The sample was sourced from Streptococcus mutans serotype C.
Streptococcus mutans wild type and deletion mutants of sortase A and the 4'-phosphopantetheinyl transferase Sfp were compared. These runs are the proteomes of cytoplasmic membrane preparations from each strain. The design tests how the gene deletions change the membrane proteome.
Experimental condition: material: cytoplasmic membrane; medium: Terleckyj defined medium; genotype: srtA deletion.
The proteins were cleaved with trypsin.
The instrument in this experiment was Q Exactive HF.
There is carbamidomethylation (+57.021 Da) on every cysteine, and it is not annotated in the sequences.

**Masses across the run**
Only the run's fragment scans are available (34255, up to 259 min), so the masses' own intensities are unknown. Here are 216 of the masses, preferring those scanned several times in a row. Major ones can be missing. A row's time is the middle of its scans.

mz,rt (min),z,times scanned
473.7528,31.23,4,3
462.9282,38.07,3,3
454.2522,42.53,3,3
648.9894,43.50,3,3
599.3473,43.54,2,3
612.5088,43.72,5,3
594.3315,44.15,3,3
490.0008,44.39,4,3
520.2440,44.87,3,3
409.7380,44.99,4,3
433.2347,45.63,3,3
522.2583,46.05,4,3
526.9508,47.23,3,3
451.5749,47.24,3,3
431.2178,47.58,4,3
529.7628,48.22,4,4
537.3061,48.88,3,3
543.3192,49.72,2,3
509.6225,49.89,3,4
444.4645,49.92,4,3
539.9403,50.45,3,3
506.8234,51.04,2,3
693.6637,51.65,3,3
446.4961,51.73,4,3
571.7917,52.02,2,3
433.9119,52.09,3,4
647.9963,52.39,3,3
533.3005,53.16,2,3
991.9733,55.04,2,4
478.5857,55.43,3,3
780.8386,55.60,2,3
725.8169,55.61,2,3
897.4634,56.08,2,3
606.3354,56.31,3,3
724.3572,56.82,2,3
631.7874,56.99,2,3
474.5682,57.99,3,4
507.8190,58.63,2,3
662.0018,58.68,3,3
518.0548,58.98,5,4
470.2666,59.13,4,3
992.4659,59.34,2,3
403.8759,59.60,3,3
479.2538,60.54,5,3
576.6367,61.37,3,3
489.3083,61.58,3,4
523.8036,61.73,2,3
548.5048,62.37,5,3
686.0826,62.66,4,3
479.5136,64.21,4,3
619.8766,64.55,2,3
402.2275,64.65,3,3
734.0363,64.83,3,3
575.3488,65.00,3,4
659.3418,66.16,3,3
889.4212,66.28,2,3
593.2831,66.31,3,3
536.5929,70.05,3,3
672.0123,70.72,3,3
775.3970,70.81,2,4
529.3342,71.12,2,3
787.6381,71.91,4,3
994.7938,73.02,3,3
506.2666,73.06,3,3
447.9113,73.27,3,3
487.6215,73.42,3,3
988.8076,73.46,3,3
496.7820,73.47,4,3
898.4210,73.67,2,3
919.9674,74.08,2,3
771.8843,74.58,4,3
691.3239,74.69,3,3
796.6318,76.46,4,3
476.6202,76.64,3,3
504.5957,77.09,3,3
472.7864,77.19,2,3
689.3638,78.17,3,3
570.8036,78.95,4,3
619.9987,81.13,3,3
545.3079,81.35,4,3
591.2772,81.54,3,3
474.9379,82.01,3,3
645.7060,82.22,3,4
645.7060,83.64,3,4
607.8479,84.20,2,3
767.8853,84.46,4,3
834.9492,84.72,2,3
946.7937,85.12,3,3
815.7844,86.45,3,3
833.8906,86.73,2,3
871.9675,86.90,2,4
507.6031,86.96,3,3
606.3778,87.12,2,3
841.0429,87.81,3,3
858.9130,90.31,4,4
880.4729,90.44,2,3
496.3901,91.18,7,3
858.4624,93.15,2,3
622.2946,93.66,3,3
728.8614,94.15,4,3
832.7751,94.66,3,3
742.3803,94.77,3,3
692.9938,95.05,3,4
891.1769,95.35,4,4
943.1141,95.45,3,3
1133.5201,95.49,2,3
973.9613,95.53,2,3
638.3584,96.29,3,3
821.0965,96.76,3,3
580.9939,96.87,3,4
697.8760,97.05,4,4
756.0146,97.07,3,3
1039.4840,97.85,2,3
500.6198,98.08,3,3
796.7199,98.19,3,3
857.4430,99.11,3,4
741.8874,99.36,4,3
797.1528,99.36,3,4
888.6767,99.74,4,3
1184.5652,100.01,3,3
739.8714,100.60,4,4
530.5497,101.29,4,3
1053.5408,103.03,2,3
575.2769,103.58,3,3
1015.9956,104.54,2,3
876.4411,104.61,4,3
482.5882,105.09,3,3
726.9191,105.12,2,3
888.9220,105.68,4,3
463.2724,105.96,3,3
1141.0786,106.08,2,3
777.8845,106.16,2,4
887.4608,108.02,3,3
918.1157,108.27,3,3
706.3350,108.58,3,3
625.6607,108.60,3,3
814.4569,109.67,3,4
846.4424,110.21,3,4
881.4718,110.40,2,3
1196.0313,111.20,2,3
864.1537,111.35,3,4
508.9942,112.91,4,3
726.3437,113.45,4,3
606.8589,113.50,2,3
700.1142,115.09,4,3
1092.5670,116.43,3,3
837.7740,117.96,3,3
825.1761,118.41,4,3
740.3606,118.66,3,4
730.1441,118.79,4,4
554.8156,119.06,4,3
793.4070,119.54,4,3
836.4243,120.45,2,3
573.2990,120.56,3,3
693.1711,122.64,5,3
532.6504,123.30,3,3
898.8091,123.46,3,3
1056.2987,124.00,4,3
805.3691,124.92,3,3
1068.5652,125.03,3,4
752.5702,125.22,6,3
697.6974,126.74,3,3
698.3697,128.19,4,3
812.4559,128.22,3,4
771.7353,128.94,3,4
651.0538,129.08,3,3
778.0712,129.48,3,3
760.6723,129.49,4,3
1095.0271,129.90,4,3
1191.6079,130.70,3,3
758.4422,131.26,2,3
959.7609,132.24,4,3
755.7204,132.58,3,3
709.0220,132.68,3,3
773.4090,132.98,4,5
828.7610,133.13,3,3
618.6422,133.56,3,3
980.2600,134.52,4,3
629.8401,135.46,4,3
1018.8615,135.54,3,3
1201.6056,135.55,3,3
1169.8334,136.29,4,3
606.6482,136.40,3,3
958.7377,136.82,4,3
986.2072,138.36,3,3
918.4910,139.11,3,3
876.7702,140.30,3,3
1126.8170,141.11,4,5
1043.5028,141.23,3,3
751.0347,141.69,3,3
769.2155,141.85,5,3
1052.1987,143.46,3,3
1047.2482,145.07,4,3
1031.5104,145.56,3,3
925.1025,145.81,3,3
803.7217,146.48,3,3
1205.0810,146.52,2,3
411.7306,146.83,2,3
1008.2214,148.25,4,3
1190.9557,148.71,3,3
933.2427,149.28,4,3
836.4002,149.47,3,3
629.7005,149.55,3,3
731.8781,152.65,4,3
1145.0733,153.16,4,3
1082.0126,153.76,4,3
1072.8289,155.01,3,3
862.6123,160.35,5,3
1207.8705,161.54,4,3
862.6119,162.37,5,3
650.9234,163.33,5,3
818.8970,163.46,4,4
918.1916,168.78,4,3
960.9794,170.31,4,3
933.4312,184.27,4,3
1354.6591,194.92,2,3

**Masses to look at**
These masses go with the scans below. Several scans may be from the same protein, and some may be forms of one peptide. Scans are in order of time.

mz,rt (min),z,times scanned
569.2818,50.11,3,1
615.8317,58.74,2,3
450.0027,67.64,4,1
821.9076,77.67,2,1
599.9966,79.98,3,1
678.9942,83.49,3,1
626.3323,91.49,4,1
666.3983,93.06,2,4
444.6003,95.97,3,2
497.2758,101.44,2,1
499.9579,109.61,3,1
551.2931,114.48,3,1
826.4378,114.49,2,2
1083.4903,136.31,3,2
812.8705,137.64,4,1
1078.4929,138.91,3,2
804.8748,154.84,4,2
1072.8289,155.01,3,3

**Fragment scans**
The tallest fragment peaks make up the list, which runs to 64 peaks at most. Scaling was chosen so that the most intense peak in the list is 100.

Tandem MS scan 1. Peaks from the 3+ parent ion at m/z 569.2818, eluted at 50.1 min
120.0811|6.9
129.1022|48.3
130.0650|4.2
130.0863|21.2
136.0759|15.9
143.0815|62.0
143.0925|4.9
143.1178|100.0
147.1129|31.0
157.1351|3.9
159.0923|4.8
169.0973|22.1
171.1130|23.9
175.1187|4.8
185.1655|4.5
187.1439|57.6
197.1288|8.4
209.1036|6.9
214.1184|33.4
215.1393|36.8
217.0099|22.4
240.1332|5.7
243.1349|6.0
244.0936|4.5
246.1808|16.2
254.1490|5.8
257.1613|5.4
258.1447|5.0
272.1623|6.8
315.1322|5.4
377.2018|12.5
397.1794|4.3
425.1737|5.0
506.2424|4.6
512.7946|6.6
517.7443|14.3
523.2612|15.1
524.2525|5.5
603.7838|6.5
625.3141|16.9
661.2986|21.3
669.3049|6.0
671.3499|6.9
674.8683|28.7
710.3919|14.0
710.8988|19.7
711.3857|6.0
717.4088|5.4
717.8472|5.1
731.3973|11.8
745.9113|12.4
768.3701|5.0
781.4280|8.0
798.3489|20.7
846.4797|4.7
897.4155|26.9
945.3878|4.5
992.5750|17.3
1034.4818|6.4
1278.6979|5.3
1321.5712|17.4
Peptide: GITIN[Deamidated]TAHVEYETEK (0.99)
Source protein: Elongation factor Tu (tuf, P72483)
Labelled peaks:
120.0811|6.9 "n/a"
129.1022|48.3 "y1-H2O"
130.0650|4.2 "n/a"
130.0863|21.2 "y1-NH3"
136.0759|15.9 "imm. Y"
143.0815|62.0 "n/a"
143.0925|4.9 "n/a"
143.1178|100.0 "a2"
147.1129|31.0 "y1"
157.1351|3.9 "n/a"
159.0923|4.8 "n/a"
169.0973|22.1 "n/a"
171.1130|23.9 "b2"
175.1187|4.8 "n/a"
185.1655|4.5 "n/a"
187.1439|57.6 "n/a"
197.1288|8.4 "n/a"
209.1036|6.9 "n/a"
214.1184|33.4 "n/a"
215.1393|36.8 "n/a"
217.0099|22.4 "n/a"
240.1332|5.7 "n/a"
243.1349|6.0 "n/a"
244.0936|4.5 "n/a"
246.1808|16.2 "n/a"
254.1490|5.8 "b3-H2O"
257.1613|5.4 "n/a"
258.1447|5.0 "y2-H2O"
272.1623|6.8 "b3"
315.1322|5.4 "n/a"
377.2018|12.5 "y3"
397.1794|4.3 "n/a"
425.1737|5.0 "n/a"
506.2424|4.6 "y4"
512.7946|6.6 "n/a"
517.7443|14.3 "y8(2+)"
523.2612|15.1 "n/a"
524.2525|5.5 "n/a"
603.7838|6.5 "y10(2+)"
625.3141|16.9 "n/a"
661.2986|21.3 "y11(2+)"
669.3049|6.0 "y5"
671.3499|6.9 "n/a"
674.8683|28.7 "n/a"
710.3919|14.0 "n/a"
710.8988|19.7 "n/a"
711.3857|6.0 "n/a"
717.4088|5.4 "n/a"
717.8472|5.1 "y12(2+)"
731.3973|11.8 "n/a"
745.9113|12.4 "n/a"
768.3701|5.0 "y13(2+)"
781.4280|8.0 "n/a"
798.3489|20.7 "y6"
846.4797|4.7 "n/a"
897.4155|26.9 "y7"
945.3878|4.5 "n/a"
992.5750|17.3 "n/a"
1034.4818|6.4 "y8"
1278.6979|5.3 "n/a"
1321.5712|17.4 "y11"

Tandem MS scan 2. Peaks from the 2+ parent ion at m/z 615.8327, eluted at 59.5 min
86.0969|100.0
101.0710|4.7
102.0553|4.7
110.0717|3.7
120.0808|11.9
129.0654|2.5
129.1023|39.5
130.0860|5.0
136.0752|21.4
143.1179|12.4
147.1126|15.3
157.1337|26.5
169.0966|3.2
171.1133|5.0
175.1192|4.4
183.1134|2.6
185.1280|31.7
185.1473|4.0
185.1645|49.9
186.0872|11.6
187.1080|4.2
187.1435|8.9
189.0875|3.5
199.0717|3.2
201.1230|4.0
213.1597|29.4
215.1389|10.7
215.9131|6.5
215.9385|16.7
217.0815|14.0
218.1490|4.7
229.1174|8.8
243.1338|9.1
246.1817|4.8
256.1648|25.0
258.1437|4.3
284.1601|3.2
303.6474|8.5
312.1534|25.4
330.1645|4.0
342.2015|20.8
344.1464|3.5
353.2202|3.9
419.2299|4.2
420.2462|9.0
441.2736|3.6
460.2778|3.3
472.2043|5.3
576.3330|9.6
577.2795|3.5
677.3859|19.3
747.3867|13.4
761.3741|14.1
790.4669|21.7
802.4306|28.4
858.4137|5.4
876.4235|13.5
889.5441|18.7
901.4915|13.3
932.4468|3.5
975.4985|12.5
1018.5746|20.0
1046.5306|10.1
Peptide: ALAVEGLTDDVK (0.99)
Source protein: Protein GrpE (grpE, O06941)
Labelled peaks:
86.0969|100.0 "imm. L/I"
101.0710|4.7 "n/a"
102.0553|4.7 "imm. E"
110.0717|3.7 "n/a"
120.0808|11.9 "n/a"
129.0654|2.5 "n/a"
129.1023|39.5 "y1-H2O"
130.0860|5.0 "y1-NH3"
136.0752|21.4 "n/a"
143.1179|12.4 "n/a"
147.1126|15.3 "y1"
157.1337|26.5 "a2"
169.0966|3.2 "n/a"
171.1133|5.0 "n/a"
175.1192|4.4 "n/a"
183.1134|2.6 "n/a"
185.1280|31.7 "b2"
185.1473|4.0 "n/a"
185.1645|49.9 "n/a"
186.0872|11.6 "n/a"
187.1080|4.2 "n/a"
187.1435|8.9 "n/a"
189.0875|3.5 "n/a"
199.0717|3.2 "n/a"
201.1230|4.0 "n/a"
213.1597|29.4 "n/a"
215.1389|10.7 "n/a"
215.9131|6.5 "n/a"
215.9385|16.7 "n/a"
217.0815|14.0 "n/a"
218.1490|4.7 "n/a"
229.1174|8.8 "n/a"
243.1338|9.1 "n/a"
246.1817|4.8 "y2"
256.1648|25.0 "b3"
258.1437|4.3 "n/a"
284.1601|3.2 "n/a"
303.6474|8.5 "n/a"
312.1534|25.4 "internal LTD-H2O"
330.1645|4.0 "internal LTD"
342.2015|20.8 "n/a"
344.1464|3.5 "n/a"
353.2202|3.9 "n/a"
419.2299|4.2 "n/a"
420.2462|9.0 "n/a"
441.2736|3.6 "n/a"
460.2778|3.3 "n/a"
472.2043|5.3 "n/a"
576.3330|9.6 "n/a"
577.2795|3.5 "y5"
677.3859|19.3 "n/a"
747.3867|13.4 "y7"
761.3741|14.1 "n/a"
790.4669|21.7 "n/a"
802.4306|28.4 "n/a"
858.4137|5.4 "y8-H2O"
876.4235|13.5 "y8"
889.5441|18.7 "n/a"
901.4915|13.3 "n/a"
932.4468|3.5 "n/a"
975.4985|12.5 "y9"
1018.5746|20.0 "n/a"
1046.5306|10.1 "y10"
Looks chimeric with: VLEVITGVATTK (2+, m/z 615.87): b2 213.1597, b3 342.2015, y4 420.2462, y6 576.3330, y7 677.3859, y8 790.4669, y10 1018.5746

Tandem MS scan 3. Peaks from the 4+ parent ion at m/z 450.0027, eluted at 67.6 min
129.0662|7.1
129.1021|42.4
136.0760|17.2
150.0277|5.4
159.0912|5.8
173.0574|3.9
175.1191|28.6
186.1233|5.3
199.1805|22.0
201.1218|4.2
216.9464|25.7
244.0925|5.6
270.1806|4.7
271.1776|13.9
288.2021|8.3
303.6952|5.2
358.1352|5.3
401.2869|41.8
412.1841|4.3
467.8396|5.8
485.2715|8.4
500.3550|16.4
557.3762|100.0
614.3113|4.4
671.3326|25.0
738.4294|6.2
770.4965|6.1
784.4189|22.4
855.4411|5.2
Peptide: KQLDEGIAGDNVGVLLR (0.99)
Source protein: Elongation factor Tu (tuf, P72483)
Labelled peaks:
129.0662|7.1 "internal AG"
129.1021|42.4 "n/a"
136.0760|17.2 "n/a"
150.0277|5.4 "n/a"
159.0912|5.8 "n/a"
173.0574|3.9 "internal GD"
175.1191|28.6 "y1"
186.1233|5.3 "n/a"
199.1805|22.0 "n/a"
201.1218|4.2 "n/a"
216.9464|25.7 "n/a"
244.0925|5.6 "internal AGD"
270.1806|4.7 "internal GVL"
271.1776|13.9 "y2-NH3"
288.2021|8.3 "y2"
303.6952|5.2 "n/a"
358.1352|5.3 "internal AGDN"
401.2869|41.8 "y3"
412.1841|4.3 "n/a"
467.8396|5.8 "n/a"
485.2715|8.4 "b4"
500.3550|16.4 "y4"
557.3762|100.0 "y5"
614.3113|4.4 "b5"
671.3326|25.0 "b6"
738.4294|6.2 "n/a"
770.4965|6.1 "y7"
784.4189|22.4 "b7"
855.4411|5.2 "n/a"

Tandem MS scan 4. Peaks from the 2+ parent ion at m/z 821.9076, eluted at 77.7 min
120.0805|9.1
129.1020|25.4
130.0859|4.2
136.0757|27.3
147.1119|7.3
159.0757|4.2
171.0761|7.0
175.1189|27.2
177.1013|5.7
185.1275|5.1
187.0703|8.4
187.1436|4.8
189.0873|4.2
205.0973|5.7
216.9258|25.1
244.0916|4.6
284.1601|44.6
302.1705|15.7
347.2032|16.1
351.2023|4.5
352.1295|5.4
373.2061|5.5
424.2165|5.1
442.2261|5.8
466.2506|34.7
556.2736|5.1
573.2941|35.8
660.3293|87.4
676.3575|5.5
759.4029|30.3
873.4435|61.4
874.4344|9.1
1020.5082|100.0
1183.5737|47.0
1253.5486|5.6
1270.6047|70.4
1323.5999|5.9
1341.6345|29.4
Peptide: STLASYFNVSPETAR (0.99)
Source protein: GntR family transcriptional regulator (IGS65_002930, A0AAX1K4J9)
Labelled peaks:
120.0805|9.1 "imm. F"
129.1020|25.4 "n/a"
130.0859|4.2 "n/a"
136.0757|27.3 "imm. Y"
147.1119|7.3 "n/a"
159.0757|4.2 "internal AS"
171.0761|7.0 "b2-H2O"
175.1189|27.2 "y1"
177.1013|5.7 "n/a"
185.1275|5.1 "internal LA"
187.0703|8.4 "n/a"
187.1436|4.8 "n/a"
189.0873|4.2 "b2"
205.0973|5.7 "n/a"
216.9258|25.1 "n/a"
244.0916|4.6 "n/a"
284.1601|44.6 "b3-H2O"
302.1705|15.7 "b3"
347.2032|16.1 "y3"
351.2023|4.5 "n/a"
352.1295|5.4 "n/a"
373.2061|5.5 "b4"
424.2165|5.1 "n/a"
442.2261|5.8 "b5-H2O"
466.2506|34.7 "n/a"
556.2736|5.1 "y5-NH3"
573.2941|35.8 "y5"
660.3293|87.4 "y6"
676.3575|5.5 "n/a"
759.4029|30.3 "y7"
873.4435|61.4 "y8"
874.4344|9.1 "n/a"
1020.5082|100.0 "y9"
1183.5737|47.0 "y10"
1253.5486|5.6 "n/a"
1270.6047|70.4 "y11"
1323.5999|5.9 "n/a"
1341.6345|29.4 "y12"

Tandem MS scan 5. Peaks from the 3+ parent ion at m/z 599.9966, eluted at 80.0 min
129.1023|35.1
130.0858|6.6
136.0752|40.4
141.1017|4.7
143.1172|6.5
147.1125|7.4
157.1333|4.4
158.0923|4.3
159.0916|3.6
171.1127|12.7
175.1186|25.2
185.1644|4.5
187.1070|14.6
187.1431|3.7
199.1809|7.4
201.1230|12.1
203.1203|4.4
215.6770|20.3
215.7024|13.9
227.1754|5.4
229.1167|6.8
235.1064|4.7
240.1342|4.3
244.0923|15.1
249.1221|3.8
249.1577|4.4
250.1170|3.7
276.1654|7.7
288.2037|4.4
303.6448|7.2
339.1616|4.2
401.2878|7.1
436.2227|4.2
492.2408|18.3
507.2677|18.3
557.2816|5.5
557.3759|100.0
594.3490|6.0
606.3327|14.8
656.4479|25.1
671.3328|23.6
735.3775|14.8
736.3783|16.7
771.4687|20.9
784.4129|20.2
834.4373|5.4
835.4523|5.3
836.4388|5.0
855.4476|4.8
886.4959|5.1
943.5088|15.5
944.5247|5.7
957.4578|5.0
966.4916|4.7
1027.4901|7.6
Relative to scan 3, the neutral mass is about 0.99 Da heavier. The peaks in common include that scan's b6, b7, y1, y2, y3 and y5. Moved by the same mass: that scan's y7 to 771.4687.
Peptide: KQLDEGIAGDN[Deamidated]VGVLLR (0.99)
Source protein: Elongation factor Tu (tuf, P72483)
Labelled peaks:
129.1023|35.1 "n/a"
130.0858|6.6 "n/a"
136.0752|40.4 "n/a"
141.1017|4.7 "n/a"
143.1172|6.5 "internal GI-CO"
147.1125|7.4 "n/a"
157.1333|4.4 "n/a"
158.0923|4.3 "y1-NH3"
159.0916|3.6 "n/a"
171.1127|12.7 "internal GI"
175.1186|25.2 "y1"
185.1644|4.5 "n/a"
187.1070|14.6 "n/a"
187.1431|3.7 "n/a"
199.1809|7.4 "internal LL-CO"
201.1230|12.1 "internal LD-CO"
203.1203|4.4 "n/a"
215.6770|20.3 "n/a"
215.7024|13.9 "n/a"
227.1754|5.4 "internal LL"
229.1167|6.8 "internal LD"
235.1064|4.7 "n/a"
240.1342|4.3 "b2-NH3"
244.0923|15.1 "internal AGD"
249.1221|3.8 "n/a"
249.1577|4.4 "n/a"
250.1170|3.7 "n/a"
276.1654|7.7 "n/a"
288.2037|4.4 "y2"
303.6448|7.2 "n/a"
339.1616|4.2 "n/a"
401.2878|7.1 "y3"
436.2227|4.2 "n/a"
492.2408|18.3 "n/a"
507.2677|18.3 "n/a"
557.2816|5.5 "n/a"
557.3759|100.0 "y5"
594.3490|6.0 "n/a"
606.3327|14.8 "n/a"
656.4479|25.1 "y6"
671.3328|23.6 "b6"
735.3775|14.8 "n/a"
736.3783|16.7 "n/a"
771.4687|20.9 "y7"
784.4129|20.2 "b7"
834.4373|5.4 "n/a"
835.4523|5.3 "y16(2+)"
836.4388|5.0 "n/a"
855.4476|4.8 "b8"
886.4959|5.1 "y8"
943.5088|15.5 "y9"
944.5247|5.7 "n/a"
957.4578|5.0 "n/a"
966.4916|4.7 "n/a"
1027.4901|7.6 "b10"

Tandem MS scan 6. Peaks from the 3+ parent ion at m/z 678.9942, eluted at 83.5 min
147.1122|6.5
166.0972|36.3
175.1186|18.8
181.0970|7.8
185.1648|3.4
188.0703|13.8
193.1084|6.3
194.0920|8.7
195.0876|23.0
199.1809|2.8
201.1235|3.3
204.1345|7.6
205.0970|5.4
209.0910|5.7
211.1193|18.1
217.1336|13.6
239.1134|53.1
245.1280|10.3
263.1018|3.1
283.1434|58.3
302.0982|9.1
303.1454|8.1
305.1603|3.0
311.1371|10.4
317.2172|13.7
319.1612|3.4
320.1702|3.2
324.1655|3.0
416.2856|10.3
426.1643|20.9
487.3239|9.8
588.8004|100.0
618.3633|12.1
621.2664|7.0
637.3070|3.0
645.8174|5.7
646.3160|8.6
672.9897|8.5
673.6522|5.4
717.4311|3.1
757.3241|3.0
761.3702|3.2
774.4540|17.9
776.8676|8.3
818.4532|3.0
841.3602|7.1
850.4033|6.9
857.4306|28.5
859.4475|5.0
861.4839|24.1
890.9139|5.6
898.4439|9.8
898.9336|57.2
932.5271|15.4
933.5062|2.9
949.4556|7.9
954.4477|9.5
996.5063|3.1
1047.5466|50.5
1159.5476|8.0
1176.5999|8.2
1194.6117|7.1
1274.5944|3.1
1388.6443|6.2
Peptide: HTPFFNN[Deamidated]YRPQFYFR (0.99)
Source protein: Elongation factor Tu (tuf, P72483)
Labelled peaks:
147.1122|6.5 "n/a"
166.0972|36.3 "n/a"
175.1186|18.8 "y1"
181.0970|7.8 "n/a"
185.1648|3.4 "n/a"
188.0703|13.8 "n/a"
193.1084|6.3 "n/a"
194.0920|8.7 "n/a"
195.0876|23.0 "n/a"
199.1809|2.8 "n/a"
201.1235|3.3 "n/a"
204.1345|7.6 "n/a"
205.0970|5.4 "n/a"
209.0910|5.7 "n/a"
211.1193|18.1 "a2"
217.1336|13.6 "internal PF-CO"
239.1134|53.1 "b2"
245.1280|10.3 "internal PF"
263.1018|3.1 "n/a"
283.1434|58.3 "internal FY-CO"
302.0982|9.1 "n/a"
303.1454|8.1 "n/a"
305.1603|3.0 "y2-NH3"
311.1371|10.4 "internal FY"
317.2172|13.7 "n/a"
319.1612|3.4 "n/a"
320.1702|3.2 "internal YR"
324.1655|3.0 "n/a"
416.2856|10.3 "n/a"
426.1643|20.9 "n/a"
487.3239|9.8 "n/a"
588.8004|100.0 "y8(2+)"
618.3633|12.1 "n/a"
621.2664|7.0 "internal PFFNN[Deamidated]"
637.3070|3.0 "n/a"
645.8174|5.7 "n/a"
646.3160|8.6 "y9(2+)"
672.9897|8.5 "p-H2O(3+)"
673.6522|5.4 "n/a"
717.4311|3.1 "n/a"
757.3241|3.0 "n/a"
761.3702|3.2 "n/a"
774.4540|17.9 "n/a"
776.8676|8.3 "y11(2+)"
818.4532|3.0 "n/a"
841.3602|7.1 "b7-H2O"
850.4033|6.9 "y12(2+)"
857.4306|28.5 "y6"
859.4475|5.0 "n/a"
861.4839|24.1 "n/a"
890.9139|5.6 "n/a"
898.4439|9.8 "n/a"
898.9336|57.2 "y13(2+)"
932.5271|15.4 "n/a"
933.5062|2.9 "n/a"
949.4556|7.9 "y14(2+)"
954.4477|9.5 "n/a"
996.5063|3.1 "y7-NH3"
1047.5466|50.5 "n/a"
1159.5476|8.0 "n/a"
1176.5999|8.2 "y8"
1194.6117|7.1 "n/a"
1274.5944|3.1 "y9-NH3"
1388.6443|6.2 "y10-NH3"

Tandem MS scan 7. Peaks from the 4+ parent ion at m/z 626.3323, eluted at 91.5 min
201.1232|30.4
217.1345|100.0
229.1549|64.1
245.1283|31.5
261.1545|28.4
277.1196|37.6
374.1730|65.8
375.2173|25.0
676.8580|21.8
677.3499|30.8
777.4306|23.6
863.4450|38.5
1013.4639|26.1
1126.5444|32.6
Peptide: KKFPFEPFELLLDHDSANLNK (0.90)
Source protein: GntR family transcriptional regulator (IGS65_002930, A0AAX1K4J9)
Labelled peaks:
201.1232|30.4 "n/a"
217.1345|100.0 "n/a"
229.1549|64.1 "n/a"
245.1283|31.5 "n/a"
261.1545|28.4 "y2"
277.1196|37.6 "n/a"
374.1730|65.8 "internal PFE"
375.2173|25.0 "n/a"
676.8580|21.8 "y12(2+)"
677.3499|30.8 "n/a"
777.4306|23.6 "b6"
863.4450|38.5 "y15(2+)"
1013.4639|26.1 "y9"
1126.5444|32.6 "y10"

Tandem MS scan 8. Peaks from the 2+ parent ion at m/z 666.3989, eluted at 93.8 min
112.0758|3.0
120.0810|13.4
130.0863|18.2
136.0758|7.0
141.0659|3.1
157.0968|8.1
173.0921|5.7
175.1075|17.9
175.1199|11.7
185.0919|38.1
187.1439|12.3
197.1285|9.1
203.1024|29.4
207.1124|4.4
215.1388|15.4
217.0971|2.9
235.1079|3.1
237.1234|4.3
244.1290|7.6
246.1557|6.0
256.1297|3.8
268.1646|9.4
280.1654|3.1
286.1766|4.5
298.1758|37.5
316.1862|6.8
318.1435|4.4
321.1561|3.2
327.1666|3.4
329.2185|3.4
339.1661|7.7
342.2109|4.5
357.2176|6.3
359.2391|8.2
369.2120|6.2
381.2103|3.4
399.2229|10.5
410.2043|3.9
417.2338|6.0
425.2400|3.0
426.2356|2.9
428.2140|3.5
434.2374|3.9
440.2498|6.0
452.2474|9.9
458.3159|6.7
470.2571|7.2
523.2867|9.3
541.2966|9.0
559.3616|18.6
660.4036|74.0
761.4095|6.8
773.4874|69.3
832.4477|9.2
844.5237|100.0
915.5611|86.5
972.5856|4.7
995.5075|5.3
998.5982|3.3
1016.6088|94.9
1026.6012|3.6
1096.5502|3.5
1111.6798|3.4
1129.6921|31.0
Peptide: TTLTAAITTVLAR (0.99)
Source protein: Elongation factor Tu (tuf, P72483)
Labelled peaks:
112.0758|3.0 "n/a"
120.0810|13.4 "n/a"
130.0863|18.2 "n/a"
136.0758|7.0 "n/a"
141.0659|3.1 "n/a"
157.0968|8.1 "n/a"
173.0921|5.7 "internal TA"
175.1075|17.9 "a2"
175.1199|11.7 "y1"
185.0919|38.1 "b2-H2O"
187.1439|12.3 "internal TL-CO"
197.1285|9.1 "internal TL-H2O"
203.1024|29.4 "b2"
207.1124|4.4 "n/a"
215.1388|15.4 "internal TL"
217.0971|2.9 "n/a"
235.1079|3.1 "n/a"
237.1234|4.3 "n/a"
244.1290|7.6 "internal TAA"
246.1557|6.0 "y2"
256.1297|3.8 "n/a"
268.1646|9.4 "internal LTA-H2O"
280.1654|3.1 "n/a"
286.1766|4.5 "internal LTA"
298.1758|37.5 "b3-H2O"
316.1862|6.8 "b3"
318.1435|4.4 "n/a"
321.1561|3.2 "n/a"
327.1666|3.4 "n/a"
329.2185|3.4 "n/a"
339.1661|7.7 "n/a"
342.2109|4.5 "y3-NH3"
357.2176|6.3 "n/a"
359.2391|8.2 "y3"
369.2120|6.2 "n/a"
381.2103|3.4 "n/a"
399.2229|10.5 "b4-H2O"
410.2043|3.9 "n/a"
417.2338|6.0 "b4"
425.2400|3.0 "n/a"
426.2356|2.9 "n/a"
428.2140|3.5 "n/a"
434.2374|3.9 "n/a"
440.2498|6.0 "n/a"
452.2474|9.9 "n/a"
458.3159|6.7 "n/a"
470.2571|7.2 "b5-H2O"
523.2867|9.3 "n/a"
541.2966|9.0 "b6-H2O"
559.3616|18.6 "n/a"
660.4036|74.0 "y6"
761.4095|6.8 "n/a"
773.4874|69.3 "y7"
832.4477|9.2 "n/a"
844.5237|100.0 "y8"
915.5611|86.5 "y9"
972.5856|4.7 "n/a"
995.5075|5.3 "n/a"
998.5982|3.3 "y10-H2O"
1016.6088|94.9 "y10"
1026.6012|3.6 "n/a"
1096.5502|3.5 "n/a"
1111.6798|3.4 "y11-H2O"
1129.6921|31.0 "y11"

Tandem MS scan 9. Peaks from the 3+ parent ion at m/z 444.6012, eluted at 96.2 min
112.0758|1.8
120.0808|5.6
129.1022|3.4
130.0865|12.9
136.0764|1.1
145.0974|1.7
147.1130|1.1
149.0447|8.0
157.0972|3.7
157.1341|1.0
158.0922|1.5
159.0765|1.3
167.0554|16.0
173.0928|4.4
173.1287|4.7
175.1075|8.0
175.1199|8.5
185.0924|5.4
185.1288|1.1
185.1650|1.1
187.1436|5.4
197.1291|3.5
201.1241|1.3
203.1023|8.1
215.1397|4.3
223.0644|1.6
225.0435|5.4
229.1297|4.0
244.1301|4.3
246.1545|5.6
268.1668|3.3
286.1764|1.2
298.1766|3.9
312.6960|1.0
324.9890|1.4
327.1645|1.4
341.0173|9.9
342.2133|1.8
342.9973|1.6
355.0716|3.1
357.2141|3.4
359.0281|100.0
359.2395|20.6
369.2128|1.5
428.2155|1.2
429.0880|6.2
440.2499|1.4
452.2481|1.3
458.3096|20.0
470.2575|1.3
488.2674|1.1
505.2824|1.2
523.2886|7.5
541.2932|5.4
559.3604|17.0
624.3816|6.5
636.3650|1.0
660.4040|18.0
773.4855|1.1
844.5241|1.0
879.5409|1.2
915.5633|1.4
The same neutral mass as scan 8, in a different charge state, but 2 min later. The peaks in common include that scan's b2, y1, y2, y3, y6, y7, y8 and y9.
Peptide: TTLTAAITTVLAR (0.99)
Source protein: Elongation factor Tu (tuf, P72483)
Labelled peaks:
112.0758|1.8 "n/a"
120.0808|5.6 "n/a"
129.1022|3.4 "n/a"
130.0865|12.9 "n/a"
136.0764|1.1 "n/a"
145.0974|1.7 "n/a"
147.1130|1.1 "n/a"
149.0447|8.0 "n/a"
157.0972|3.7 "n/a"
157.1341|1.0 "n/a"
158.0922|1.5 "y1-NH3"
159.0765|1.3 "n/a"
167.0554|16.0 "n/a"
173.0928|4.4 "n/a"
173.1287|4.7 "n/a"
175.1075|8.0 "a2"
175.1199|8.5 "y1"
185.0924|5.4 "b2-H2O"
185.1288|1.1 "n/a"
185.1650|1.1 "n/a"
187.1436|5.4 "n/a"
197.1291|3.5 "n/a"
201.1241|1.3 "n/a"
203.1023|8.1 "b2"
215.1397|4.3 "n/a"
223.0644|1.6 "n/a"
225.0435|5.4 "n/a"
229.1297|4.0 "y2-NH3"
244.1301|4.3 "internal TAA"
246.1545|5.6 "y2"
268.1668|3.3 "internal LTA-H2O"
286.1764|1.2 "internal LTA"
298.1766|3.9 "b3-H2O"
312.6960|1.0 "n/a"
324.9890|1.4 "n/a"
327.1645|1.4 "n/a"
341.0173|9.9 "n/a"
342.2133|1.8 "y3-NH3"
342.9973|1.6 "n/a"
355.0716|3.1 "n/a"
357.2141|3.4 "internal LTAA"
359.0281|100.0 "n/a"
359.2395|20.6 "y3"
369.2128|1.5 "n/a"
428.2155|1.2 "n/a"
429.0880|6.2 "n/a"
440.2499|1.4 "n/a"
452.2481|1.3 "n/a"
458.3096|20.0 "y4"
470.2575|1.3 "b5-H2O"
488.2674|1.1 "b5"
505.2824|1.2 "n/a"
523.2886|7.5 "n/a"
541.2932|5.4 "b6-H2O"
559.3604|17.0 "y5"
624.3816|6.5 "n/a"
636.3650|1.0 "n/a"
660.4040|18.0 "y6"
773.4855|1.1 "y7"
844.5241|1.0 "y8"
879.5409|1.2 "n/a"
915.5633|1.4 "y9"

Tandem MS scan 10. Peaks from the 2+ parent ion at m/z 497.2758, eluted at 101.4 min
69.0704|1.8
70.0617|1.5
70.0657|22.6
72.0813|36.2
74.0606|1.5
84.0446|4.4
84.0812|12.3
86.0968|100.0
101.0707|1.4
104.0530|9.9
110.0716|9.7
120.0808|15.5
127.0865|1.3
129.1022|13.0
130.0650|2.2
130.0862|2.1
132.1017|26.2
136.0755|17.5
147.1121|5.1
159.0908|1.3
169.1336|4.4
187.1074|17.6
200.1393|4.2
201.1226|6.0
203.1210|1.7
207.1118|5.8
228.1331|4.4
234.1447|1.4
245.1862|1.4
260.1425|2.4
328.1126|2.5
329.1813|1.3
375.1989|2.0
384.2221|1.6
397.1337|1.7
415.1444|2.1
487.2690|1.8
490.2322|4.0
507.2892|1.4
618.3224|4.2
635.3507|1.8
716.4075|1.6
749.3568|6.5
Peptide: MKNLFDIL (0.98)
Source protein: GntR family transcriptional regulator (IGS65_002930, A0AAX1K4J9)
Labelled peaks:
69.0704|1.8 "n/a"
70.0617|1.5 "n/a"
70.0657|22.6 "n/a"
72.0813|36.2 "n/a"
74.0606|1.5 "n/a"
84.0446|4.4 "n/a"
84.0812|12.3 "imm. K-NH3"
86.0968|100.0 "imm. L/I"
101.0707|1.4 "n/a"
104.0530|9.9 "imm. M"
110.0716|9.7 "n/a"
120.0808|15.5 "imm. F"
127.0865|1.3 "n/a"
129.1022|13.0 "n/a"
130.0650|2.2 "n/a"
130.0862|2.1 "n/a"
132.1017|26.2 "y1"
136.0755|17.5 "n/a"
147.1121|5.1 "n/a"
159.0908|1.3 "n/a"
169.1336|4.4 "n/a"
187.1074|17.6 "n/a"
200.1393|4.2 "internal NL-CO"
201.1226|6.0 "n/a"
203.1210|1.7 "n/a"
207.1118|5.8 "n/a"
228.1331|4.4 "internal NL"
234.1447|1.4 "n/a"
245.1862|1.4 "y2"
260.1425|2.4 "b2"
328.1126|2.5 "n/a"
329.1813|1.3 "n/a"
375.1989|2.0 "n/a"
384.2221|1.6 "n/a"
397.1337|1.7 "n/a"
415.1444|2.1 "n/a"
487.2690|1.8 "b4"
490.2322|4.0 "internal NLFD"
507.2892|1.4 "n/a"
618.3224|4.2 "n/a"
635.3507|1.8 "n/a"
716.4075|1.6 "n/a"
749.3568|6.5 "n/a"

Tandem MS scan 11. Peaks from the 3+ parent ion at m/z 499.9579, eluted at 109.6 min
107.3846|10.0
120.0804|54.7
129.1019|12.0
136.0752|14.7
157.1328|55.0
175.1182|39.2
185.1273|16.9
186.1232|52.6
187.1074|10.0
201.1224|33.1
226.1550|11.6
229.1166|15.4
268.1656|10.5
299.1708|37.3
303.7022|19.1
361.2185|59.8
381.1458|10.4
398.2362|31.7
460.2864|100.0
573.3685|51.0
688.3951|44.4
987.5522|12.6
Peptide: AINVLADLDIVSVR (0.99)
Source protein: GntR family transcriptional regulator (IGS65_002930, A0AAX1K4J9)
Labelled peaks:
107.3846|10.0 "n/a"
120.0804|54.7 "n/a"
129.1019|12.0 "n/a"
136.0752|14.7 "n/a"
157.1328|55.0 "a2"
175.1182|39.2 "y1"
185.1273|16.9 "b2"
186.1232|52.6 "n/a"
187.1074|10.0 "internal VS"
201.1224|33.1 "internal DL-CO"
226.1550|11.6 "n/a"
229.1166|15.4 "internal DL"
268.1656|10.5 "n/a"
299.1708|37.3 "b3"
303.7022|19.1 "n/a"
361.2185|59.8 "y3"
381.1458|10.4 "n/a"
398.2362|31.7 "b4"
460.2864|100.0 "y4"
573.3685|51.0 "y5"
688.3951|44.4 "y6"
987.5522|12.6 "y9"

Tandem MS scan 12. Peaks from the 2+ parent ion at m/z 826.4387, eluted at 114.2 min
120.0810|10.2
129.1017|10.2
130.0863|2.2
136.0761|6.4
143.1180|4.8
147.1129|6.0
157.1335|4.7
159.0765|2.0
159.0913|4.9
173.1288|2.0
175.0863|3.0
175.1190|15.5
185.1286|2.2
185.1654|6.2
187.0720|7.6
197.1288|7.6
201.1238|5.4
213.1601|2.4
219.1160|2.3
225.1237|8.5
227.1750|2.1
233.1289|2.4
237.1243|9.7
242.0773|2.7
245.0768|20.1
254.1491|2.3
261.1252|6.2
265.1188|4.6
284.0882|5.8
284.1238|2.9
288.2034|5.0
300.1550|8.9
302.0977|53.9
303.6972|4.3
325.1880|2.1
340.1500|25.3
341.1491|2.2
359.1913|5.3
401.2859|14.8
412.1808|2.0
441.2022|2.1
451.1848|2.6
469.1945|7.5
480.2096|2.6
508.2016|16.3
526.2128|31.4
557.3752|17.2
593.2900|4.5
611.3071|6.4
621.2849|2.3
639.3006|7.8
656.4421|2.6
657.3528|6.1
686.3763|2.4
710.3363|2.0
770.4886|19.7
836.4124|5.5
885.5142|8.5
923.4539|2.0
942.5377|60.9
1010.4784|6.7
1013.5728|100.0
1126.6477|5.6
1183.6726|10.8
Compared with scan 3, the neutral mass is about 145.12 Da lighter. Recurring here: that scan's y1, y2, y3, y5 and y7. Shifted by that mass: scan 3's b4 to 340.1500 (b3 here), b5 to 469.1945 (b4 here), b6 to 526.2128 (b5 here), b7 to 639.3006 (b6 here).
Peptide: [Gln->pyro-Glu]-QLDEGIAGDNVGVLLR (0.99)
Source protein: Elongation factor Tu (tuf, P72483)
Labelled peaks:
120.0810|10.2 "n/a"
129.1017|10.2 "n/a"
130.0863|2.2 "n/a"
136.0761|6.4 "n/a"
143.1180|4.8 "n/a"
147.1129|6.0 "n/a"
157.1335|4.7 "internal IA-CO"
159.0765|2.0 "internal EG-CO"
159.0913|4.9 "n/a"
173.1288|2.0 "n/a"
175.0863|3.0 "n/a"
175.1190|15.5 "y1"
185.1286|2.2 "internal IA"
185.1654|6.2 "internal VL-CO"
187.0720|7.6 "internal EG"
197.1288|7.6 "a2"
201.1238|5.4 "n/a"
213.1601|2.4 "internal VL"
219.1160|2.3 "n/a"
225.1237|8.5 "b2"
227.1750|2.1 "internal LL"
233.1289|2.4 "n/a"
237.1243|9.7 "n/a"
242.0773|2.7 "n/a"
245.0768|20.1 "internal DE"
254.1491|2.3 "n/a"
261.1252|6.2 "n/a"
265.1188|4.6 "n/a"
284.0882|5.8 "internal DEG-H2O"
284.1238|2.9 "n/a"
288.2034|5.0 "y2"
300.1550|8.9 "internal EGI"
302.0977|53.9 "internal DEG"
303.6972|4.3 "n/a"
325.1880|2.1 "n/a"
340.1500|25.3 "b3"
341.1491|2.2 "n/a"
359.1913|5.3 "n/a"
401.2859|14.8 "y3"
412.1808|2.0 "n/a"
441.2022|2.1 "n/a"
451.1848|2.6 "b4-H2O"
469.1945|7.5 "b4"
480.2096|2.6 "n/a"
508.2016|16.3 "b5-H2O"
526.2128|31.4 "b5"
557.3752|17.2 "y5"
593.2900|4.5 "n/a"
611.3071|6.4 "a6"
621.2849|2.3 "b6-H2O"
639.3006|7.8 "b6"
656.4421|2.6 "y6"
657.3528|6.1 "n/a"
686.3763|2.4 "n/a"
710.3363|2.0 "b7"
770.4886|19.7 "y7"
836.4124|5.5 "n/a"
885.5142|8.5 "y8"
923.4539|2.0 "n/a"
942.5377|60.9 "y9"
1010.4784|6.7 "n/a"
1013.5728|100.0 "y10"
1126.6477|5.6 "y11"
1183.6726|10.8 "y12"

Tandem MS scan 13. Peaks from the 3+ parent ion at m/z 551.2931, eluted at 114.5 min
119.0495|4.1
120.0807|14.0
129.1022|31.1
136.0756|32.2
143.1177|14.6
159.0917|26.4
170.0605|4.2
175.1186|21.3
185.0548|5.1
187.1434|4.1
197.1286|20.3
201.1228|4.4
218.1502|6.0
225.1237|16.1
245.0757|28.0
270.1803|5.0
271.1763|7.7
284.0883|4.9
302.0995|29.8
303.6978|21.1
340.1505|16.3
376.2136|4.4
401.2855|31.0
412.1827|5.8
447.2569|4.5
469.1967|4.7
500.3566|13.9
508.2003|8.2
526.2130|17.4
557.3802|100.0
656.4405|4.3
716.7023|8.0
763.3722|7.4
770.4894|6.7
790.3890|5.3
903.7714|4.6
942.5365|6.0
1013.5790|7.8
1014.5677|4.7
The same neutral mass as scan 12, at another charge and at about the same time. Recurring here: scan 12's b5, y1, y3, y5, y6, y7, y9 and y10.
Peptide: [Gln->pyro-Glu]-QLDEGIAGDNVGVLLR (0.99)
Source protein: Elongation factor Tu (tuf, P72483)
Labelled peaks:
119.0495|4.1 "n/a"
120.0807|14.0 "n/a"
129.1022|31.1 "n/a"
136.0756|32.2 "n/a"
143.1177|14.6 "n/a"
159.0917|26.4 "n/a"
170.0605|4.2 "n/a"
175.1186|21.3 "y1"
185.0548|5.1 "n/a"
187.1434|4.1 "n/a"
197.1286|20.3 "a2"
201.1228|4.4 "n/a"
218.1502|6.0 "n/a"
225.1237|16.1 "b2"
245.0757|28.0 "internal DE"
270.1803|5.0 "internal GVL"
271.1763|7.7 "y2-NH3"
284.0883|4.9 "internal DEG-H2O"
302.0995|29.8 "internal DEG"
303.6978|21.1 "n/a"
340.1505|16.3 "b3"
376.2136|4.4 "n/a"
401.2855|31.0 "y3"
412.1827|5.8 "n/a"
447.2569|4.5 "n/a"
469.1967|4.7 "b4"
500.3566|13.9 "y4"
508.2003|8.2 "b5-H2O"
526.2130|17.4 "b5"
557.3802|100.0 "y5"
656.4405|4.3 "y6"
716.7023|8.0 "n/a"
763.3722|7.4 "n/a"
770.4894|6.7 "y7"
790.3890|5.3 "n/a"
903.7714|4.6 "n/a"
942.5365|6.0 "y9"
1013.5790|7.8 "y10"
1014.5677|4.7 "n/a"

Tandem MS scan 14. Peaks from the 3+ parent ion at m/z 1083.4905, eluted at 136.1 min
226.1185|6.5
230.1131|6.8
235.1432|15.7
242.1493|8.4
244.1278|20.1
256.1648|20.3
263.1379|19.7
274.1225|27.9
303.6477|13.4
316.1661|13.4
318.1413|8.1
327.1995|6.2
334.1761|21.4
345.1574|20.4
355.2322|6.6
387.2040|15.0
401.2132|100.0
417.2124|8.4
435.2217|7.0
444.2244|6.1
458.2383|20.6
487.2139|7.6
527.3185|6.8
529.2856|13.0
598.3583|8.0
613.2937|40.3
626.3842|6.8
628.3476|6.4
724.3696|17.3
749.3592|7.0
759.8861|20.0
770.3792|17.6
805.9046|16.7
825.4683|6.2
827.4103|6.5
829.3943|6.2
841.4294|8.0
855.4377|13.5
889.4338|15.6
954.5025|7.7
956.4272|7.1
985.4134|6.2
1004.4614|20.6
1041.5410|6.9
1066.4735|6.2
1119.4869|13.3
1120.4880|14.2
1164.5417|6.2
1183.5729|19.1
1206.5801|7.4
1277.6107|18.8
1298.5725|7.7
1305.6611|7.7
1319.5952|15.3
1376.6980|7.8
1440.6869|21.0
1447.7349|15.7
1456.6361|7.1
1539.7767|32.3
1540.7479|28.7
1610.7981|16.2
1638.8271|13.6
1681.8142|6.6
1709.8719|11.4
Peptide: ALEGDTAQEDIIM[Oxidation]ELM[Oxidation]HTVDDYIPDPER (0.60)
Source protein: Elongation factor Tu (tuf, P72483), if the peptide is right
Labelled peaks:
226.1185|6.5 "n/a"
230.1131|6.8 "n/a"
235.1432|15.7 "n/a"
242.1493|8.4 "n/a"
244.1278|20.1 "n/a"
256.1648|20.3 "n/a"
263.1379|19.7 "n/a"
274.1225|27.9 "n/a"
303.6477|13.4 "n/a"
316.1661|13.4 "n/a"
318.1413|8.1 "n/a"
327.1995|6.2 "n/a"
334.1761|21.4 "n/a"
345.1574|20.4 "n/a"
355.2322|6.6 "n/a"
387.2040|15.0 "n/a"
401.2132|100.0 "y3"
417.2124|8.4 "n/a"
435.2217|7.0 "n/a"
444.2244|6.1 "n/a"
458.2383|20.6 "n/a"
487.2139|7.6 "n/a"
527.3185|6.8 "n/a"
529.2856|13.0 "n/a"
598.3583|8.0 "n/a"
613.2937|40.3 "y5"
626.3842|6.8 "n/a"
628.3476|6.4 "n/a"
724.3696|17.3 "n/a"
749.3592|7.0 "n/a"
759.8861|20.0 "n/a"
770.3792|17.6 "n/a"
805.9046|16.7 "n/a"
825.4683|6.2 "n/a"
827.4103|6.5 "n/a"
829.3943|6.2 "n/a"
841.4294|8.0 "n/a"
855.4377|13.5 "n/a"
889.4338|15.6 "y7"
954.5025|7.7 "n/a"
956.4272|7.1 "b17-H2O(2+)"
985.4134|6.2 "n/a"
1004.4614|20.6 "y8"
1041.5410|6.9 "n/a"
1066.4735|6.2 "n/a"
1119.4869|13.3 "y9"
1120.4880|14.2 "y9 isotope"
1164.5417|6.2 "n/a"
1183.5729|19.1 "n/a"
1206.5801|7.4 "n/a"
1277.6107|18.8 "n/a"
1298.5725|7.7 "n/a"
1305.6611|7.7 "n/a"
1319.5952|15.3 "y11"
1376.6980|7.8 "n/a"
1440.6869|21.0 "n/a"
1447.7349|15.7 "n/a"
1456.6361|7.1 "y12"
1539.7767|32.3 "n/a"
1540.7479|28.7 "n/a"
1610.7981|16.2 "n/a"
1638.8271|13.6 "n/a"
1681.8142|6.6 "n/a"
1709.8719|11.4 "n/a"

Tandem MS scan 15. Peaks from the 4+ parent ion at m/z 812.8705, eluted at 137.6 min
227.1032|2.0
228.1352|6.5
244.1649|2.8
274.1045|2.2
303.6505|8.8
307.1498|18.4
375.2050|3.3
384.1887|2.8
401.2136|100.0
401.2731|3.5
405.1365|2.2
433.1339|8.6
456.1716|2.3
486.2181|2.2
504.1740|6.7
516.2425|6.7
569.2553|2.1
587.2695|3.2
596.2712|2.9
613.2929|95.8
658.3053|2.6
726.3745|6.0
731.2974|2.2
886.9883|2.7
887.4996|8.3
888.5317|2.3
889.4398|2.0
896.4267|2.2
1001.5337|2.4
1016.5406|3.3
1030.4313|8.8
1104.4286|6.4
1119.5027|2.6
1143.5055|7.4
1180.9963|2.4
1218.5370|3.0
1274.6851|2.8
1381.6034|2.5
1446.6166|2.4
Peptide: ALEGDTAQEDIIM[Oxidation]ELM[Oxidation]HTVDDYIPDPER (0.90)
Source protein: Elongation factor Tu (tuf, P72483)
Labelled peaks:
227.1032|2.0 "internal PE"
228.1352|6.5 "n/a"
244.1649|2.8 "n/a"
274.1045|2.2 "internal GDT"
303.6505|8.8 "n/a"
307.1498|18.4 "y5(2+)"
375.2050|3.3 "n/a"
384.1887|2.8 "y3-NH3"
401.2136|100.0 "y3"
401.2731|3.5 "n/a"
405.1365|2.2 "n/a"
433.1339|8.6 "n/a"
456.1716|2.3 "n/a"
486.2181|2.2 "b5"
504.1740|6.7 "n/a"
516.2425|6.7 "y4"
569.2553|2.1 "b6-H2O"
587.2695|3.2 "b6"
596.2712|2.9 "y5-NH3"
613.2929|95.8 "y5"
658.3053|2.6 "b7"
726.3745|6.0 "y6"
731.2974|2.2 "n/a"
886.9883|2.7 "n/a"
887.4996|8.3 "n/a"
888.5317|2.3 "n/a"
889.4398|2.0 "y7"
896.4267|2.2 "n/a"
1001.5337|2.4 "n/a"
1016.5406|3.3 "n/a"
1030.4313|8.8 "b10"
1104.4286|6.4 "n/a"
1119.5027|2.6 "y9"
1143.5055|7.4 "b11"
1180.9963|2.4 "n/a"
1218.5370|3.0 "n/a"
1274.6851|2.8 "n/a"
1381.6034|2.5 "n/a"
1446.6166|2.4 "n/a"

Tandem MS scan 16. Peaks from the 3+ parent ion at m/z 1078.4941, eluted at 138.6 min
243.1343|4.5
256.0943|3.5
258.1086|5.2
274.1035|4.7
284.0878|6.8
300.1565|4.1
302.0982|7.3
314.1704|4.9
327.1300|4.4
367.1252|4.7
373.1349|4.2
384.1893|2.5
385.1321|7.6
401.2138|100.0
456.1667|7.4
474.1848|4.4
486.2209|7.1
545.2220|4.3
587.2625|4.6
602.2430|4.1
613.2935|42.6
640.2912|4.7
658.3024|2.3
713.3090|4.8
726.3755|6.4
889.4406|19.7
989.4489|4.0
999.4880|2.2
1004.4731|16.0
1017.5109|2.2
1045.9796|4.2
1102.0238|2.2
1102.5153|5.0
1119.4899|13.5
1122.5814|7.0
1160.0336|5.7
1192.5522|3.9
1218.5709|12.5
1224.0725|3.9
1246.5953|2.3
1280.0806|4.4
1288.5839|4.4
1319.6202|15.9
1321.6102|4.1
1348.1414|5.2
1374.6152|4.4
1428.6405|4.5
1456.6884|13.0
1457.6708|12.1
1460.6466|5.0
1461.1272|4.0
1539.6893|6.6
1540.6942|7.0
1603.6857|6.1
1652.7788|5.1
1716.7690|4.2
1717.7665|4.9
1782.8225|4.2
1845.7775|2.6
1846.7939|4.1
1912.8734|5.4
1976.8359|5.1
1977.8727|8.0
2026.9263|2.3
Peptide: unknown

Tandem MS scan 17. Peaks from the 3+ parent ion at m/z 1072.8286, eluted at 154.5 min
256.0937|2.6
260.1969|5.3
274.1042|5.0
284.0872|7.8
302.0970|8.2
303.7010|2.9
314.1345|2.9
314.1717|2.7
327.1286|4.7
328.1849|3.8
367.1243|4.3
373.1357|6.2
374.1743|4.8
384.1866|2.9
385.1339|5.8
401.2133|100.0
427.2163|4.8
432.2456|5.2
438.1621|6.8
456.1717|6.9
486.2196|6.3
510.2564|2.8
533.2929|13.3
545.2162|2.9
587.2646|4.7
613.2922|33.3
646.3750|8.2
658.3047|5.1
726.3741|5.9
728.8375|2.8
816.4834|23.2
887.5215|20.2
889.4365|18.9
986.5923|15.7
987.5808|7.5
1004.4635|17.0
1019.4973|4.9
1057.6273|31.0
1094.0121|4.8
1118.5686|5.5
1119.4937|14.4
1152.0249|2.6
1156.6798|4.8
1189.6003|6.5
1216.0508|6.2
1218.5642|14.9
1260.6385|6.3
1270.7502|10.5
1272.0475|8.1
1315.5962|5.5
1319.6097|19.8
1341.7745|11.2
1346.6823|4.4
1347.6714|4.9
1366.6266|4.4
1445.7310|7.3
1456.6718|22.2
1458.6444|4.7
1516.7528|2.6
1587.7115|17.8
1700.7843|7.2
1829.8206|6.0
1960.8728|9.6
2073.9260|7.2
Against scan 15, the neutral mass is about 31.99 Da lighter. Shared peaks include that scan's b5, b6, b7, y3, y5, y6, y7 and y9.
Peptide: ALEGDTAQEDIIMELMHTVDDYIPDPER (0.99)
Source protein: Elongation factor Tu (tuf, P72483)
Labelled peaks:
256.0937|2.6 "internal GDT-H2O"
260.1969|5.3 "n/a"
274.1042|5.0 "internal GDT"
284.0872|7.8 "internal EGD-H2O"
302.0970|8.2 "internal EGD"
303.7010|2.9 "n/a"
314.1345|2.9 "n/a"
314.1717|2.7 "b3"
327.1286|4.7 "n/a"
328.1849|3.8 "n/a"
367.1243|4.3 "n/a"
373.1357|6.2 "internal QED"
374.1743|4.8 "internal IME"
384.1866|2.9 "y3-NH3"
385.1339|5.8 "n/a"
401.2133|100.0 "y3"
427.2163|4.8 "n/a"
432.2456|5.2 "n/a"
438.1621|6.8 "n/a"
456.1717|6.9 "n/a"
486.2196|6.3 "b5"
510.2564|2.8 "n/a"
533.2929|13.3 "n/a"
545.2162|2.9 "n/a"
587.2646|4.7 "b6"
613.2922|33.3 "y5"
646.3750|8.2 "n/a"
658.3047|5.1 "b7"
726.3741|5.9 "y6"
728.8375|2.8 "y12(2+)"
816.4834|23.2 "n/a"
887.5215|20.2 "n/a"
889.4365|18.9 "y7"
986.5923|15.7 "n/a"
987.5808|7.5 "n/a"
1004.4635|17.0 "y8"
1019.4973|4.9 "n/a"
1057.6273|31.0 "n/a"
1094.0121|4.8 "y18(2+)"
1118.5686|5.5 "n/a"
1119.4937|14.4 "y9"
1152.0249|2.6 "n/a"
1156.6798|4.8 "n/a"
1189.6003|6.5 "n/a"
1216.0508|6.2 "y20(2+)"
1218.5642|14.9 "y10"
1260.6385|6.3 "n/a"
1270.7502|10.5 "n/a"
1272.0475|8.1 "n/a"
1315.5962|5.5 "y22(2+)"
1319.6097|19.8 "y11"
1341.7745|11.2 "n/a"
1346.6823|4.4 "n/a"
1347.6714|4.9 "n/a"
1366.6266|4.4 "n/a"
1445.7310|7.3 "n/a"
1456.6718|22.2 "y12"
1458.6444|4.7 "n/a"
1516.7528|2.6 "n/a"
1587.7115|17.8 "y13"
1700.7843|7.2 "y14"
1829.8206|6.0 "y15"
1960.8728|9.6 "y16"
2073.9260|7.2 "y17"

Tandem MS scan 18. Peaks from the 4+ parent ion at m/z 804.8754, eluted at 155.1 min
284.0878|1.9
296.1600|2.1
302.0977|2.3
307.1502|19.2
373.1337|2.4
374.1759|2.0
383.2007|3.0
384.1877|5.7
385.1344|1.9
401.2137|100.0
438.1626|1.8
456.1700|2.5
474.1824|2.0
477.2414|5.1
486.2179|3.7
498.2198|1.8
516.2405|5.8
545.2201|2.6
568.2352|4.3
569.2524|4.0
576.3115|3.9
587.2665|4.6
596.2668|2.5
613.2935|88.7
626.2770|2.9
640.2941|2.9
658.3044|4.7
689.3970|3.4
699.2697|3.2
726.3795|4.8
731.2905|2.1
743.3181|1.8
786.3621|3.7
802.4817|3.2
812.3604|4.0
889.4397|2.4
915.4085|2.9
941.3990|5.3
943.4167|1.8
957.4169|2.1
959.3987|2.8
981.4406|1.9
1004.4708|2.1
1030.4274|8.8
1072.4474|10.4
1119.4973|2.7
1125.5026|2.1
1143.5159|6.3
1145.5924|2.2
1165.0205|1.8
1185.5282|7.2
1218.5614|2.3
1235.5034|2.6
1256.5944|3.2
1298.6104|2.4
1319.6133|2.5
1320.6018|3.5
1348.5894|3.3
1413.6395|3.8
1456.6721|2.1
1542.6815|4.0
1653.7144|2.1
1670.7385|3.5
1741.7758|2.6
Same neutral mass as scan 17, in a different charge state. The peaks in common include scan 17's y5, y6, y7, y8, y9, y10, y11 and y12.
Peptide: ALEGDTAQEDIIMELMHTVDDYIPDPER (0.99)
Source protein: Elongation factor Tu (tuf, P72483)
Labelled peaks:
284.0878|1.9 "internal EGD-H2O"
296.1600|2.1 "b3-H2O"
302.0977|2.3 "internal EGD"
307.1502|19.2 "y5(2+)"
373.1337|2.4 "internal QED"
374.1759|2.0 "internal IME"
383.2007|3.0 "y3-H2O"
384.1877|5.7 "y3-NH3"
385.1344|1.9 "n/a"
401.2137|100.0 "y3"
438.1626|1.8 "n/a"
456.1700|2.5 "n/a"
474.1824|2.0 "n/a"
477.2414|5.1 "n/a"
486.2179|3.7 "b5"
498.2198|1.8 "n/a"
516.2405|5.8 "y4"
545.2201|2.6 "n/a"
568.2352|4.3 "n/a"
569.2524|4.0 "b6-H2O"
576.3115|3.9 "n/a"
587.2665|4.6 "b6"
596.2668|2.5 "y5-NH3"
613.2935|88.7 "y5"
626.2770|2.9 "n/a"
640.2941|2.9 "b7-H2O"
658.3044|4.7 "b7"
689.3970|3.4 "n/a"
699.2697|3.2 "n/a"
726.3795|4.8 "y6"
731.2905|2.1 "n/a"
743.3181|1.8 "n/a"
786.3621|3.7 "b8"
802.4817|3.2 "n/a"
812.3604|4.0 "n/a"
889.4397|2.4 "y7"
915.4085|2.9 "b9"
941.3990|5.3 "n/a"
943.4167|1.8 "n/a"
957.4169|2.1 "n/a"
959.3987|2.8 "n/a"
981.4406|1.9 "n/a"
1004.4708|2.1 "y8"
1030.4274|8.8 "b10"
1072.4474|10.4 "n/a"
1119.4973|2.7 "y9"
1125.5026|2.1 "b11-H2O"
1143.5159|6.3 "b11"
1145.5924|2.2 "n/a"
1165.0205|1.8 "n/a"
1185.5282|7.2 "n/a"
1218.5614|2.3 "y10"
1235.5034|2.6 "n/a"
1256.5944|3.2 "b12"
1298.6104|2.4 "n/a"
1319.6133|2.5 "y11"
1320.6018|3.5 "n/a"
1348.5894|3.3 "n/a"
1413.6395|3.8 "n/a"
1456.6721|2.1 "y12"
1542.6815|4.0 "n/a"
1653.7144|2.1 "n/a"
1670.7385|3.5 "n/a"
1741.7758|2.6 "n/a"

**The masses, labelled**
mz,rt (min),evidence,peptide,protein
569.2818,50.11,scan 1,GITIN[Deamidated]TAHVEYETEK,tuf
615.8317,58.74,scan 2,ALAVEGLTDDVK,grpE
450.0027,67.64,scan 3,KQLDEGIAGDNVGVLLR,tuf
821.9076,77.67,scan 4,STLASYFNVSPETAR,GntR family transcriptional regulator (A0AAX1K4J9)
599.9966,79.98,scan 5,KQLDEGIAGDN[Deamidated]VGVLLR,tuf
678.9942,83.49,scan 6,HTPFFNN[Deamidated]YRPQFYFR,tuf
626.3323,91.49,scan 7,KKFPFEPFELLLDHDSANLNK,GntR family transcriptional regulator (A0AAX1K4J9)
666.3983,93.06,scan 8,TTLTAAITTVLAR,tuf
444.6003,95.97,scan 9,TTLTAAITTVLAR,tuf
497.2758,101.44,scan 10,MKNLFDIL,GntR family transcriptional regulator (A0AAX1K4J9)
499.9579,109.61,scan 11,AINVLADLDIVSVR,GntR family transcriptional regulator (A0AAX1K4J9)
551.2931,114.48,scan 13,[Gln->pyro-Glu]-QLDEGIAGDNVGVLLR,tuf
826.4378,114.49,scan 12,[Gln->pyro-Glu]-QLDEGIAGDNVGVLLR,tuf
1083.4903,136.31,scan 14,ALEGDTAQEDIIM[Oxidation]ELM[Oxidation]HTVDDYIPDPER (uncertain),"tuf, if the peptide is right"
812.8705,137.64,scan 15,ALEGDTAQEDIIM[Oxidation]ELM[Oxidation]HTVDDYIPDPER,tuf
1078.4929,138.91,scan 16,no label,-
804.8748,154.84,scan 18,ALEGDTAQEDIIMELMHTVDDYIPDPER,tuf
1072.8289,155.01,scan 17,ALEGDTAQEDIIMELMHTVDDYIPDPER,tuf

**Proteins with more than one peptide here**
- Scans 1, 3, 5, 6, 8, 9, 12, 13, 15, 17 and 18: 6 peptides of Elongation factor Tu (tuf, P72483). These scans cover residues 26-38, 63-77, 181-208, 268-284 and 324-338 of its 398 residues. Scan 14 may belong here too.
- Scans 4, 7, 10 and 11: 4 peptides of GntR family transcriptional regulator (IGS65_002930, A0AAX1K4J9). These scans cover residues 39-53, 55-68, 131-151 and 203-210 of its 210 residues.